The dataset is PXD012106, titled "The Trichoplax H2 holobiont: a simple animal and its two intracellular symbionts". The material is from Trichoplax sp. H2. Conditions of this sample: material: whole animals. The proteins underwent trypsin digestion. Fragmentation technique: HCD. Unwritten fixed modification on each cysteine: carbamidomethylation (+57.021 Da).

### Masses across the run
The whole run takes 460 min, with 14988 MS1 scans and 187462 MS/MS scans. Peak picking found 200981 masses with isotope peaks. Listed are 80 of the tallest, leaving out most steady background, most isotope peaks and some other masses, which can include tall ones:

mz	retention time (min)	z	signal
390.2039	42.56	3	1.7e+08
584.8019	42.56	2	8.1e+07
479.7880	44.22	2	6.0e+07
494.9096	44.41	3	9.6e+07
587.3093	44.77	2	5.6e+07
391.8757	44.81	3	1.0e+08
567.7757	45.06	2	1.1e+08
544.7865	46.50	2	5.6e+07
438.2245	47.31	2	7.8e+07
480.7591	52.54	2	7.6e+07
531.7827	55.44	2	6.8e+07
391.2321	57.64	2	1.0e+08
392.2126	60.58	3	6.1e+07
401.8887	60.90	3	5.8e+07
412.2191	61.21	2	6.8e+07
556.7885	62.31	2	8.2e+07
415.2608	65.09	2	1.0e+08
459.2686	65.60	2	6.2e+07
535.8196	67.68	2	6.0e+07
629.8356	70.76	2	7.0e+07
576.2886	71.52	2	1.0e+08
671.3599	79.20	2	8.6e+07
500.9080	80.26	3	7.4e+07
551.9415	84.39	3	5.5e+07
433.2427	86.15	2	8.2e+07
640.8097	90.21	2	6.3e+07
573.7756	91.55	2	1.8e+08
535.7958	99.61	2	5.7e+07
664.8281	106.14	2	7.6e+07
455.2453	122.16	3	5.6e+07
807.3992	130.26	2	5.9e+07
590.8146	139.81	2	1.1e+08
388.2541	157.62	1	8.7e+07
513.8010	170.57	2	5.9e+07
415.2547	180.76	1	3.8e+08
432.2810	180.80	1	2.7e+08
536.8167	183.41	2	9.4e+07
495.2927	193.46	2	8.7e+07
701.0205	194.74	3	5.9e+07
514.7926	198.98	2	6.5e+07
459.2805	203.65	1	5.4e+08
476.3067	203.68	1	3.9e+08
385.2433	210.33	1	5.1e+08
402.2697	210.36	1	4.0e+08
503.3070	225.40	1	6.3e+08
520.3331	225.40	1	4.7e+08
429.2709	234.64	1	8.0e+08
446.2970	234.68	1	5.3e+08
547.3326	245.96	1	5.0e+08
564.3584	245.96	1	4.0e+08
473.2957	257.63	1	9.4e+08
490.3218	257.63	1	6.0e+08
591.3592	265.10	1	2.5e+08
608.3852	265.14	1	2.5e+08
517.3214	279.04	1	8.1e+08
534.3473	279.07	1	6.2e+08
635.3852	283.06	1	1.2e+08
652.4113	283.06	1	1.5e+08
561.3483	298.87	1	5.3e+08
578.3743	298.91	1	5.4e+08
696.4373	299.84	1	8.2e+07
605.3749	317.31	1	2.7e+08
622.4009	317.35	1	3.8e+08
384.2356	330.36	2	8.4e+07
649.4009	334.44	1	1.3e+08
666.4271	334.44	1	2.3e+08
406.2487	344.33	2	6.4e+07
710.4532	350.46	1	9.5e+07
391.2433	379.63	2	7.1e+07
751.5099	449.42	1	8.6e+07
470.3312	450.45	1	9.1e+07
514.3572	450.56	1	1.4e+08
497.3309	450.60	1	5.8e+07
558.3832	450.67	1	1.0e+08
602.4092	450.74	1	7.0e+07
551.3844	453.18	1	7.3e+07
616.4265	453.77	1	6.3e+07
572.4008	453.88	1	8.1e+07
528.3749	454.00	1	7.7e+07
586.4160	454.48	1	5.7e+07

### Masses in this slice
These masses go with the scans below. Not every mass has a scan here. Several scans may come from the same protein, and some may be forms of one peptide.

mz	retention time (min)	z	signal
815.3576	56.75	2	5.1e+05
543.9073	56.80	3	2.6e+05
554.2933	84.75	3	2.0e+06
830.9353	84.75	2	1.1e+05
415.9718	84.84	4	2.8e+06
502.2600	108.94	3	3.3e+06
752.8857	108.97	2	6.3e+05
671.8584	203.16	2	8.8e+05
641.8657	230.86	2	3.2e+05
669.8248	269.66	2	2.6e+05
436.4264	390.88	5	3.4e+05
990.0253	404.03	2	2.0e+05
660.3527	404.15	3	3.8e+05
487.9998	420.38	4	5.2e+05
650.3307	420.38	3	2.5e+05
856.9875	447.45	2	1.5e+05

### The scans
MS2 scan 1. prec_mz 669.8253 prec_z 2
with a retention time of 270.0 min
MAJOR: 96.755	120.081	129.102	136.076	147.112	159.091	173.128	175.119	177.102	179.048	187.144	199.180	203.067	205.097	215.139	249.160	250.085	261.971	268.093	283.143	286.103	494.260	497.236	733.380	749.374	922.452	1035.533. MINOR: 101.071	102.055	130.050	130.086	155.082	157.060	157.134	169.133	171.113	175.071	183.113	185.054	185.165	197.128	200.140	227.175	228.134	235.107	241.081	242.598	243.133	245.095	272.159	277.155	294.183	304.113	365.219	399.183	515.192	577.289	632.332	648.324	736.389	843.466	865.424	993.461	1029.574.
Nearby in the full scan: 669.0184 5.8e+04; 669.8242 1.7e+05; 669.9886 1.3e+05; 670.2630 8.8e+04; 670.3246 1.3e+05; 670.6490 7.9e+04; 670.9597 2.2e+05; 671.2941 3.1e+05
Shortlist:
1. DSTLGEIEEAFK, 0.99
Source protein: V-type proton ATPase subunit F (TRIADDRAFT_37267, B3RMB4, Trichoplax adhaerens)
Fragment assignments: 102.055 is E immonium; 120.081 is F immonium; 129.102 is y1-H2O; 130.086 is y1-NH3; 147.112 is y1; 175.071 is a2; 185.054 is b2-H2O; 203.067 is b2; 272.159 is internal TLG; 277.155 is y2-NH3; 286.103 is b3-H2O; 294.183 is y2; 304.113 is b3; 365.219 is y3; 399.183 is b4-H2O; 494.260 is y4; 736.389 is y6; 865.424 is y7; 922.452 is y8; 1035.533 is y9

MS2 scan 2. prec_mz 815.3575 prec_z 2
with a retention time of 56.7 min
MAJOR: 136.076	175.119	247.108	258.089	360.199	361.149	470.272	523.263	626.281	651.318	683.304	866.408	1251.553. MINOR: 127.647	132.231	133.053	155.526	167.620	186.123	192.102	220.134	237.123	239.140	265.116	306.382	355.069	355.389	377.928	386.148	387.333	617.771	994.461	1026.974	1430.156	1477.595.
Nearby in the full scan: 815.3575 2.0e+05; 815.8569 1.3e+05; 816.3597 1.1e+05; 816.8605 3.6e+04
Shortlist:
1. YTNPCQSQQYGQR, 0.99
Source protein: MRH domain-containing protein (TRIADDRAFT_64035, B3S052, Trichoplax adhaerens)
Fragment assignments: 136.076 is Y immonium; 175.119 is y1; 237.123 is a2; 247.108 is b2-H2O; 258.089 is internal PC; 265.116 is b2; 360.199 is y3; 361.149 is b3-H2O; 386.148 is internal PCQ; 523.263 is y4; 617.771 is y10-NH3++; 626.281 is y10++; 651.318 is y5; 683.304 is y11++; 866.408 is y7; 994.461 is y8; 1251.553 is y10

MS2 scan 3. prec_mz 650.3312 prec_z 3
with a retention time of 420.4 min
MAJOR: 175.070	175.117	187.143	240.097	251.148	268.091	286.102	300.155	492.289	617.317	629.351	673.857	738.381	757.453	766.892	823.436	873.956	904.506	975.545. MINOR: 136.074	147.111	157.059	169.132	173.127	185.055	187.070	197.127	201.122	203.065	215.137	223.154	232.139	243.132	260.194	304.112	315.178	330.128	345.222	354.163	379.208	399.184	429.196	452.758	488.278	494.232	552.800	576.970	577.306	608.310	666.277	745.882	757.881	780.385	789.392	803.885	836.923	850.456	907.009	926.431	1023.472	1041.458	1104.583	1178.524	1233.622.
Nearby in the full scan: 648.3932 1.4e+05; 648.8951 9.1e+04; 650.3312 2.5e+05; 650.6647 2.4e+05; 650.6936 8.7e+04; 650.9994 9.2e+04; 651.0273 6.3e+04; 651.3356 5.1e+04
Against scan 1, this peptide measures about 610.34 Da heavier. Shared peaks include scan 1's b2 and b3. Moved by the same mass: scan 1's y2 to 904.506 (y7 here), y3 to 975.545 (y8 here), y4 to 1104.583 (y9 here).
Shortlist:
1. DSTLGEIEEAFKHFLGR, 0.99
Source protein: V-type proton ATPase subunit F (TRIADDRAFT_37267, B3RMB4, Trichoplax adhaerens)
Fragment assignments: 175.070 is a2; 175.117 is y1; 185.055 is b2-H2O; 187.070 is internal GE; 187.143 is internal TL-CO; 197.127 is internal TL-H2O; 203.065 is b2; 215.137 is internal TL; 232.139 is y2; 243.132 is internal EI; 286.102 is b3-H2O; 300.155 is internal LGE; 304.112 is b3; 315.178 is y5++; 330.128 is internal EEA; 345.222 is y3; 399.184 is b4-H2O; 429.196 is internal GEIE; 452.758 is y7++; 488.278 is y8++; 492.289 is y4; 552.800 is y9++; 608.310 is y10-H2O++; 617.317 is y10++; 629.351 is y5; 673.857 is y11++; 738.381 is y12++; 757.881 is y13-H2O++; 766.892 is y13++; 823.436 is y14++; 873.956 is y15++; 904.506 is y7; 975.545 is y8; 1104.583 is y9; 1233.622 is y10
Likely co-fragmented peptide: GSSIIAMLHDFLGDDGFR [z=3] - 379.208 is y3; 494.232 is y4; 666.277 is y6; 926.431 is y8; 1041.458 is y9

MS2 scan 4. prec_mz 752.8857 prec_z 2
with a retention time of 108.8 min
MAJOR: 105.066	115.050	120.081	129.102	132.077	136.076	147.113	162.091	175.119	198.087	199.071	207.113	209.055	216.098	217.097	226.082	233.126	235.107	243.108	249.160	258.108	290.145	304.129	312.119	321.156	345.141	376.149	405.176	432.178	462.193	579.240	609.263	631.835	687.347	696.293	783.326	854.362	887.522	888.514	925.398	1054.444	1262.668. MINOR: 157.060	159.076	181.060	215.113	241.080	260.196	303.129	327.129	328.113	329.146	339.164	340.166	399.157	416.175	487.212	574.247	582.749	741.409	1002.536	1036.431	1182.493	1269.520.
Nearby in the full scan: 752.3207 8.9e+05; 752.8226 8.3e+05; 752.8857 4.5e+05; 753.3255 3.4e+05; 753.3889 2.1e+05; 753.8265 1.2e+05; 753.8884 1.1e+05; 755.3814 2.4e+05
Shortlist:
1. NQPYDPSKDSILK, 0.99
Source protein: V-type proton ATPase subunit F (TRIADDRAFT_37267, B3RMB4, Trichoplax adhaerens)
Fragment assignments: 129.102 is y1-H2O; 136.076 is Y immonium; 147.113 is y1; 215.113 is a2; 226.082 is b2-NH3; 243.108 is b2; 260.196 is y2; 340.166 is b3; 376.149 is internal PYD; 631.835 is y11++; 687.347 is y12-NH3++; 887.522 is y8; 1002.536 is y9; 1262.668 is y11
Likely co-fragmented peptide: FSSQEAASSFGDDR [z=2] - 175.119 is y1; 235.107 is b2; 290.145 is y2; 405.176 is y3; 462.193 is y4; 579.240 is b5; 609.263 is y5; 696.293 is y6; 783.326 is y7; 854.362 is y8; 925.398 is y9; 1054.444 is y10

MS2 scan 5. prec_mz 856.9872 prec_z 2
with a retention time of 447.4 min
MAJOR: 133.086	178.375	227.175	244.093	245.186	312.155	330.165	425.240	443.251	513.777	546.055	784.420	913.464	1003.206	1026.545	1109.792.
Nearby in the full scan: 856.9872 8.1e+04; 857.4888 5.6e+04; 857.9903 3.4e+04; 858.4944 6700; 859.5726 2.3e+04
Shortlist:
1. DQGGSLLLEIIESILL, 0.90
Source protein: MPN domain-containing protein (TRIADDRAFT_54406, B3RRY1, Trichoplax adhaerens)
Fragment assignments: 227.175 is y2-H2O; 244.093 is b2; 245.186 is y2; 312.155 is internal IES-H2O; 330.165 is internal IES; 443.251 is internal IIES; 784.420 is b8; 913.464 is b9; 1026.545 is b10

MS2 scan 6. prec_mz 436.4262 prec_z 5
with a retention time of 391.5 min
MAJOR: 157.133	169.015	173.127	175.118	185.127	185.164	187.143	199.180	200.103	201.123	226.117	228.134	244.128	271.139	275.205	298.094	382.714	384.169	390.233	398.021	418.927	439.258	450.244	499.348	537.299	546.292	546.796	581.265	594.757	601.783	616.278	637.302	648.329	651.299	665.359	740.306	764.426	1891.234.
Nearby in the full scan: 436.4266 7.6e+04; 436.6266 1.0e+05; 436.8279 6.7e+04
Shortlist:
1. ICHDVDKYAGAAIVQFDKK, 0.90
Source protein: MRH domain-containing protein (TRIADDRAFT_64035, B3S052, Trichoplax adhaerens)
Fragment assignments: 157.133 is internal AI-CO; 185.127 is internal AI; 200.103 is internal AGA; 228.134 is internal VQ; 244.128 is internal DK; 271.139 is internal AGAA; 275.205 is y2; 298.094 is internal CH; 382.714 is y6++; 390.233 is y3; 439.258 is y7++; 537.299 is y4; 648.329 is y5-NH3; 651.299 is b12++; 665.359 is y5; 740.306 is b6; 764.426 is y6

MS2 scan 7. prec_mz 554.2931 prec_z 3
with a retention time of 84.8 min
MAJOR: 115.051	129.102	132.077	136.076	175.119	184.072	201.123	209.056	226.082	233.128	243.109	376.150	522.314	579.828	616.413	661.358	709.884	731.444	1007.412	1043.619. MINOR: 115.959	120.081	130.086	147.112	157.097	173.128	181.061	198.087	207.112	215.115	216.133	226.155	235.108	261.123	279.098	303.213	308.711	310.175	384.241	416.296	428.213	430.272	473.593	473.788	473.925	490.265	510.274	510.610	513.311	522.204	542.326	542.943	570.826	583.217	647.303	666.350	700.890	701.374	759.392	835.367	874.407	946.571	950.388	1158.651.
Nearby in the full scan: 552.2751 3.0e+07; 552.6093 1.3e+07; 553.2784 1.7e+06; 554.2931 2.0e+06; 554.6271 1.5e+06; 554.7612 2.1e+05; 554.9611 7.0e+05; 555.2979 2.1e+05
Relative to scan 4, this peptide measures about 156.10 Da heavier. The peaks in common include scan 4's b2. Shifted by that mass, divided by the ion's charge: that scan's y1 to 303.213 (y2 here), y2 to 416.296 (y3 here), y8 to 1043.619 (y9 here), y9 to 1158.651 (y10 here), y11++ to 709.884 (y12++ here).
Shortlist:
1. NQPYDPSKDSILKR, 0.99
Source protein: V-type proton ATPase subunit F (TRIADDRAFT_37267, B3RMB4, Trichoplax adhaerens)
Fragment assignments: 136.076 is Y immonium; 173.128 is internal SI-CO; 175.119 is y1; 201.123 is internal SI; 215.115 is a2; 216.133 is internal SK; 226.082 is b2-NH3; 233.128 is internal PY-CO; 243.109 is b2; 261.123 is internal PY; 279.098 is internal YD; 303.213 is y2; 308.711 is y5++; 376.150 is internal PYD; 416.296 is y3; 428.213 is internal DPSK; 430.272 is y7++; 473.593 is y12+++; 473.788 is y8++; 513.311 is y9-H2O++; 522.314 is y9++; 570.826 is y10-H2O++; 579.828 is y10++; 616.413 is y5; 661.358 is y11++; 701.374 is y12-NH3++; 709.884 is y12++; 731.444 is y6; 946.571 is y8; 1043.619 is y9; 1158.651 is y10

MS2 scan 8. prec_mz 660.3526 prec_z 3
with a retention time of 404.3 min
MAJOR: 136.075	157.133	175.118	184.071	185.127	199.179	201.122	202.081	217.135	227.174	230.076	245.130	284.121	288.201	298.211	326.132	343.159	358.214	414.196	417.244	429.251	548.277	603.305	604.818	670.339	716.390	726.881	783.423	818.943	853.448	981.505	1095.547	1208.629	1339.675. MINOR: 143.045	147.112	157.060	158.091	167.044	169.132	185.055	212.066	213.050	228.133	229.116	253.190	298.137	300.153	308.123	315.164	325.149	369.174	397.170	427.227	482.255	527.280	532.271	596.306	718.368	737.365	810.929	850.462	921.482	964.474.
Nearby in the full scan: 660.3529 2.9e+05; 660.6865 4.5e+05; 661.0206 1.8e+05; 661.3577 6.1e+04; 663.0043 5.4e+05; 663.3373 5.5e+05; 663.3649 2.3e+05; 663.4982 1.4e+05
Shortlist:
1. NDIAIIMINQHIADEIR, 0.99
Source protein: V-type proton ATPase subunit F (TRIADDRAFT_37267, B3RMB4, Trichoplax adhaerens)
Fragment assignments: 157.133 is internal IA-CO; 158.091 is y1-NH3; 175.118 is y1; 185.127 is internal IA; 199.179 is internal II-CO; 201.122 is internal DI-CO; 202.081 is a2; 212.066 is b2-H2O; 213.050 is b2-NH3; 217.135 is internal IM-CO; 227.174 is internal II; 228.133 is internal IN; 229.116 is internal DI; 230.076 is b2; 245.130 is internal IM; 288.201 is y2; 298.211 is internal IAI; 300.153 is internal DIA; 315.164 is a3; 325.149 is b3-H2O; 326.132 is b3-NH3; 343.159 is b3; 358.214 is internal IIM; 397.170 is b4-NH3; 414.196 is b4; 417.244 is y3; 427.227 is y7++; 429.251 is internal AIIM; 482.255 is y8-H2O++; 527.280 is b5; 532.271 is y4; 548.277 is y9++; 596.306 is y10-NH3++; 603.305 is y5; 604.818 is y10++; 670.339 is y11++; 716.390 is y6; 718.368 is y12-NH3++; 726.881 is y12++; 783.423 is y13++; 818.943 is y14++; 853.448 is y7; 964.474 is y8-NH3; 981.505 is y8; 1095.547 is y9; 1208.629 is y10; 1339.675 is y11

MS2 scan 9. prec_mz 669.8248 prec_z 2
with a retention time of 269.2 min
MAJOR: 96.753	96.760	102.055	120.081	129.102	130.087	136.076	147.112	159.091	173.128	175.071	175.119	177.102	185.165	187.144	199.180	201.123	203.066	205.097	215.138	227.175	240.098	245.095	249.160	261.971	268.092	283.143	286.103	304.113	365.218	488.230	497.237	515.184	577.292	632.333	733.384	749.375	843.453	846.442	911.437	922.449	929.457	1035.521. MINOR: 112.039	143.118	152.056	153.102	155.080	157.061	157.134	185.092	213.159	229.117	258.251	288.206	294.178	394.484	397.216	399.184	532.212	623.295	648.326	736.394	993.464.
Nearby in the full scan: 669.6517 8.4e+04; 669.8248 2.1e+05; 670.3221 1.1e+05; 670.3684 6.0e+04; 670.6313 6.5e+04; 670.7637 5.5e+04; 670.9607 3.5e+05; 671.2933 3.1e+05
The same precursor as scan 1. Shared peaks include scan 1's b2, b3, y1, y2, y3, y6, y8 and y9.
Shortlist:
1. DSTLGEIEEAFK, 0.99
Source protein: V-type proton ATPase subunit F (TRIADDRAFT_37267, B3RMB4, Trichoplax adhaerens)
Fragment assignments: 102.055 is E immonium; 120.081 is F immonium; 129.102 is y1-H2O; 130.087 is y1-NH3; 147.112 is y1; 175.071 is a2; 203.066 is b2; 286.103 is b3-H2O; 294.178 is y2; 304.113 is b3; 365.218 is y3; 399.184 is b4-H2O; 623.295 is y5; 736.394 is y6; 922.449 is y8; 1035.521 is y9

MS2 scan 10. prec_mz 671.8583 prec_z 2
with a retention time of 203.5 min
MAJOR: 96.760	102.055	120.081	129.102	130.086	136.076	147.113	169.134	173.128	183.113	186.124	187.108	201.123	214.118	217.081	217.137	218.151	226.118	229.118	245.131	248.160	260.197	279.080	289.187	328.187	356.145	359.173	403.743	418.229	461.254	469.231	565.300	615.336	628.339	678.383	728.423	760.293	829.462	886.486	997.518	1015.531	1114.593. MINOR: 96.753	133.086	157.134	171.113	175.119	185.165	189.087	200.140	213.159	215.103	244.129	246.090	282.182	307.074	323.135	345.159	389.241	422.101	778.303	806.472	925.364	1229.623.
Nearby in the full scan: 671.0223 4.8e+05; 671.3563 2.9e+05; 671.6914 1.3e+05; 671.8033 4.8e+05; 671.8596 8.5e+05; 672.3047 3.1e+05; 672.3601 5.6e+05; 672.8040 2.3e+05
Shortlist: not identified

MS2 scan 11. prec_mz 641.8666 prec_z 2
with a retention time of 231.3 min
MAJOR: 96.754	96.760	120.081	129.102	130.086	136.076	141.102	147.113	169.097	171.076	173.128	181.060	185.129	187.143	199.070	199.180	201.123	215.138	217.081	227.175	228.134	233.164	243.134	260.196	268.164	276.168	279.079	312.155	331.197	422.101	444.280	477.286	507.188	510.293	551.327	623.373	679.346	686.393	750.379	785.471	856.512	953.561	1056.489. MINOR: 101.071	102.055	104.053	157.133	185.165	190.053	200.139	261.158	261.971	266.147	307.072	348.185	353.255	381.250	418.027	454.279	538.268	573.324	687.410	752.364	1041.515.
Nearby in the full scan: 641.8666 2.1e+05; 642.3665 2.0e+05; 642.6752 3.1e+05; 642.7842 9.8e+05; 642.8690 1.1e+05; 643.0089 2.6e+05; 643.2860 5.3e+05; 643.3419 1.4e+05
Shortlist:
1. ESIPAVLEIPSK, 0.99
Source protein: V-type proton ATPase subunit F (TRIADDRAFT_37267, B3RMB4, Trichoplax adhaerens)
Fragment assignments: 102.055 is a1; 129.102 is y1-H2O; 130.086 is y1-NH3; 147.113 is y1; 199.070 is b2-H2O; 217.081 is b2; 268.164 is internal PAV; 312.155 is b3-H2O; 331.197 is y3; 381.250 is internal IPAV; 444.280 is y4; 477.286 is y9++; 510.293 is internal PAVLE; 573.324 is y5; 623.373 is internal PAVLEI; 785.471 is y7; 856.512 is y8; 953.561 is y9

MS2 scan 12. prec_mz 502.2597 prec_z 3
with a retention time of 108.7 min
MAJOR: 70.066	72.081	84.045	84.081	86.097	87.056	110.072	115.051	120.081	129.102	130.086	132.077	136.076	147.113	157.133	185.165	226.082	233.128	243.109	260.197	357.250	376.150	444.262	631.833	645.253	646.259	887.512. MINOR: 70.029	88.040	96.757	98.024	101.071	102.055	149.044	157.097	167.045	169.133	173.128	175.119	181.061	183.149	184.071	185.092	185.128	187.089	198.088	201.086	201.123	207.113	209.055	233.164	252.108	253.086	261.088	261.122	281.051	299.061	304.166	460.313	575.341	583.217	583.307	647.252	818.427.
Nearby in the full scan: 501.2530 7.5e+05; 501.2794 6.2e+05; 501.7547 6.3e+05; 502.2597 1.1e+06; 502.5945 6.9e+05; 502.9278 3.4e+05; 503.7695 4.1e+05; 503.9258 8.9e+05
Same neutral mass as scan 4, at another charge and at about the same time. The peaks in common include scan 4's b2, y1, y2, y8 and y11++.
Shortlist:
1. NQPYDPSKDSILK, 0.99
Source protein: V-type proton ATPase subunit F (TRIADDRAFT_37267, B3RMB4, Trichoplax adhaerens)
Fragment assignments: 70.066 is P immonium; 84.045 is Q-NH3 immonium; 84.081 is K-NH3 immonium; 86.097 is L/I immonium; 87.056 is a1; 88.040 is D immonium; 101.071 is Q immonium; 129.102 is y1-H2O; 130.086 is y1-NH3; 136.076 is Y immonium; 147.113 is y1; 157.097 is internal PS-CO; 173.128 is internal SI-CO; 185.092 is internal PS; 201.123 is internal SI; 226.082 is b2-NH3; 233.128 is internal PY-CO; 243.109 is b2; 260.197 is y2; 261.122 is internal PY; 376.150 is internal PYD; 444.262 is y8++; 460.313 is y4; 575.341 is y5; 583.307 is y10++; 631.833 is y11++; 887.512 is y8

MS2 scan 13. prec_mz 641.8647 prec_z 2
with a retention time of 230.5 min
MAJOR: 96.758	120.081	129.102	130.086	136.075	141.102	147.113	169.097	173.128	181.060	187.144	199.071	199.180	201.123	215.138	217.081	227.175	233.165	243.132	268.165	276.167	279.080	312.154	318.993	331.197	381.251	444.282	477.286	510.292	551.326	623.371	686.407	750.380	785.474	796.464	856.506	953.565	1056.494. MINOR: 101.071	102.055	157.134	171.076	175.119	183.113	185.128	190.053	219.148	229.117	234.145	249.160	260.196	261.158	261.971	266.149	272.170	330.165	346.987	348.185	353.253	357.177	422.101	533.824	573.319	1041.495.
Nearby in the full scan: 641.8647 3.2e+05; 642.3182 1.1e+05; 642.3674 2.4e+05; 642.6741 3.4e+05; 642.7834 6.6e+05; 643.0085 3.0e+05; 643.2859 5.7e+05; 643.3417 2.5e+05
Same precursor as scan 11. Shared peaks include that scan's y1, y3, y4, y5, y7, y8, y9 and y9++.
Shortlist:
1. ESIPAVLEIPSK, 0.99
Source protein: V-type proton ATPase subunit F (TRIADDRAFT_37267, B3RMB4, Trichoplax adhaerens)
Fragment assignments: 102.055 is a1; 129.102 is y1-H2O; 130.086 is y1-NH3; 147.113 is y1; 199.071 is b2-H2O; 217.081 is b2; 234.145 is y2; 268.165 is internal PAV; 312.154 is b3-H2O; 330.165 is b3; 331.197 is y3; 381.251 is internal IPAV; 444.282 is y4; 477.286 is y9++; 510.292 is internal PAVLE; 533.824 is y10++; 573.319 is y5; 623.371 is internal PAVLEI; 686.407 is y6; 785.474 is y7; 856.506 is y8; 953.565 is y9

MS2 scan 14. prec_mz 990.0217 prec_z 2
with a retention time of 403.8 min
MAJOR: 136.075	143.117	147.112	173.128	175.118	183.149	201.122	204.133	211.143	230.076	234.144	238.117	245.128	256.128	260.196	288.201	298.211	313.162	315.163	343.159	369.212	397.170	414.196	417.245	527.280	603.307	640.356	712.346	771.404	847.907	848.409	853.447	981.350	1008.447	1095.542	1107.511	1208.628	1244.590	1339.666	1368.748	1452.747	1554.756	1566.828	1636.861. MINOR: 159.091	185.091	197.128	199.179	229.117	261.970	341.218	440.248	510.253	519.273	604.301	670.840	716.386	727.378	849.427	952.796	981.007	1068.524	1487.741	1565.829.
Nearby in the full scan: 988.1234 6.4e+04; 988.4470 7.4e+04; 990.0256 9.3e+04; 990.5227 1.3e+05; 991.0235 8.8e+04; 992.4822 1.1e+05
The same neutral mass as scan 8, at another charge and at about the same time. Shared peaks include that scan's y2, y3, y5, y6, y7, y9, y10 and y11.
Shortlist:
1. NDIAIIMINQHIADEIR, 0.99
Source protein: V-type proton ATPase subunit F (TRIADDRAFT_37267, B3RMB4, Trichoplax adhaerens)
Fragment assignments: 175.118 is y1; 201.122 is internal DI-CO; 229.117 is internal DI; 230.076 is b2; 245.128 is internal IM; 288.201 is y2; 298.211 is internal IAI; 315.163 is a3; 343.159 is b3; 397.170 is b4-NH3; 414.196 is b4; 417.245 is y3; 510.253 is b5-NH3; 527.280 is b5; 603.307 is y5; 640.356 is b6; 716.386 is y6; 771.404 is b7; 853.447 is y7; 981.007 is p-H2O++; 1095.542 is y9; 1208.628 is y10; 1339.666 is y11; 1452.747 is y12; 1565.829 is y13; 1636.861 is y14

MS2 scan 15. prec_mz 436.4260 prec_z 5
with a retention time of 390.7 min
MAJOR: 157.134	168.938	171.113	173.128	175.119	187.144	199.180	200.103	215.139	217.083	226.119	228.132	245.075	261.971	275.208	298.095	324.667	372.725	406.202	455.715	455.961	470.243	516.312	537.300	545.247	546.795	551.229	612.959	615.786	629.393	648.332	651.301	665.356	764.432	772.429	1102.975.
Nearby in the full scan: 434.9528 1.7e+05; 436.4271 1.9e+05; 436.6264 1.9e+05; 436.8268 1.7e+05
The same precursor as scan 6. The peaks in common include that scan's b12++, y2, y4, y5 and y6.
Shortlist:
1. ICHDVDKYAGAAIVQFDKK, 0.90
Source protein: MRH domain-containing protein (TRIADDRAFT_64035, B3S052, Trichoplax adhaerens)
Fragment assignments: 200.103 is internal AGA; 275.208 is y2; 324.667 is y5-NH3++; 537.300 is y4; 615.786 is b11++; 648.332 is y5-NH3; 651.301 is b12++; 665.356 is y5; 764.432 is y6

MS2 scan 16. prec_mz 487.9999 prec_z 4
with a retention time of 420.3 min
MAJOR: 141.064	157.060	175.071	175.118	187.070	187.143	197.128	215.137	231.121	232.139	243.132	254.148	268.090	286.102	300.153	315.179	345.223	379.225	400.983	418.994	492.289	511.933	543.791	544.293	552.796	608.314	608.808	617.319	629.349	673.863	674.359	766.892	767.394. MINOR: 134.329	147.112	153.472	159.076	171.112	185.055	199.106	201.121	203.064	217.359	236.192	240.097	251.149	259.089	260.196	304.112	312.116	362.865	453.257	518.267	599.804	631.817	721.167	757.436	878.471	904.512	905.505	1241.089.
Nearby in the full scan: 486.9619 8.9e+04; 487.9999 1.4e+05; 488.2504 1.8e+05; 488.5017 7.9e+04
Same neutral mass as scan 3, in a different charge state and at about the same time. The peaks in common include scan 3's y4, y5, y5++, y7, y9++, y10++, y11++ and y13++.
Shortlist:
1. DSTLGEIEEAFKHFLGR, 0.99
Source protein: V-type proton ATPase subunit F (TRIADDRAFT_37267, B3RMB4, Trichoplax adhaerens)
Fragment assignments: 159.076 is internal GE-CO; 171.112 is internal LG; 175.071 is a2; 175.118 is y1; 185.055 is b2-H2O; 187.070 is internal GE; 187.143 is internal TL-CO; 197.128 is internal TL-H2O; 203.064 is b2; 215.137 is internal TL; 232.139 is y2; 243.132 is internal EI; 259.089 is internal EE; 286.102 is b3-H2O; 300.153 is internal LGE; 304.112 is b3; 315.179 is y5++; 345.223 is y3; 379.225 is y6++; 492.289 is y4; 543.791 is y9-H2O++; 544.293 is y9-NH3++; 552.796 is y9++; 608.314 is y10-H2O++; 608.808 is y10-NH3++; 617.319 is y10++; 629.349 is y5; 673.863 is y11++; 674.359 is y11++ M+1; 757.436 is y6; 766.892 is y13++; 767.394 is y13++ M+1; 904.512 is y7

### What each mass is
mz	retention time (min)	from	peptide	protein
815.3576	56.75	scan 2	YTNPCQSQQYGQR	MRH domain-containing protein (B3S052)
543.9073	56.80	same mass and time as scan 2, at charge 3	YTNPCQSQQYGQR	MRH domain-containing protein (B3S052)
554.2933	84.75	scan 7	NQPYDPSKDSILKR	V-type proton ATPase subunit F (B3RMB4)
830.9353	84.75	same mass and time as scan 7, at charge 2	NQPYDPSKDSILKR	V-type proton ATPase subunit F (B3RMB4)
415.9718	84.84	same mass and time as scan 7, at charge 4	NQPYDPSKDSILKR	V-type proton ATPase subunit F (B3RMB4)
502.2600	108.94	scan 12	NQPYDPSKDSILK	V-type proton ATPase subunit F (B3RMB4)
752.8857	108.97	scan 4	NQPYDPSKDSILK	V-type proton ATPase subunit F (B3RMB4)
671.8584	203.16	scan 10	unlabelled	-
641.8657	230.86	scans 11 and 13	ESIPAVLEIPSK	V-type proton ATPase subunit F (B3RMB4)
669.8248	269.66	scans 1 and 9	DSTLGEIEEAFK	V-type proton ATPase subunit F (B3RMB4)
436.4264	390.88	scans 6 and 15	ICHDVDKYAGAAIVQFDKK	MRH domain-containing protein (B3S052)
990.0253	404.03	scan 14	NDIAIIMINQHIADEIR	V-type proton ATPase subunit F (B3RMB4)
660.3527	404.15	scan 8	NDIAIIMINQHIADEIR	V-type proton ATPase subunit F (B3RMB4)
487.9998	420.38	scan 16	DSTLGEIEEAFKHFLGR	V-type proton ATPase subunit F (B3RMB4)
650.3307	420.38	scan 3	DSTLGEIEEAFKHFLGR	V-type proton ATPase subunit F (B3RMB4)
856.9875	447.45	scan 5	DQGGSLLLEIIESILL	MPN domain-containing protein (B3RRY1)

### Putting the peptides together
- Scans 1, 3, 4, 7, 8, 9, 11, 12, 13, 14 and 16: 6 peptides of V-type proton ATPase subunit F (TRIADDRAFT_37267, B3RMB4, Trichoplax adhaerens). These scans cover residues 51-84 and 92-117 of its 128 residues.
- Scans 2, 6 and 15: 2 peptides of MRH domain-containing protein (TRIADDRAFT_64035, B3S052, Trichoplax adhaerens). These scans cover residues 25-37 and 59-77 of its 268 residues.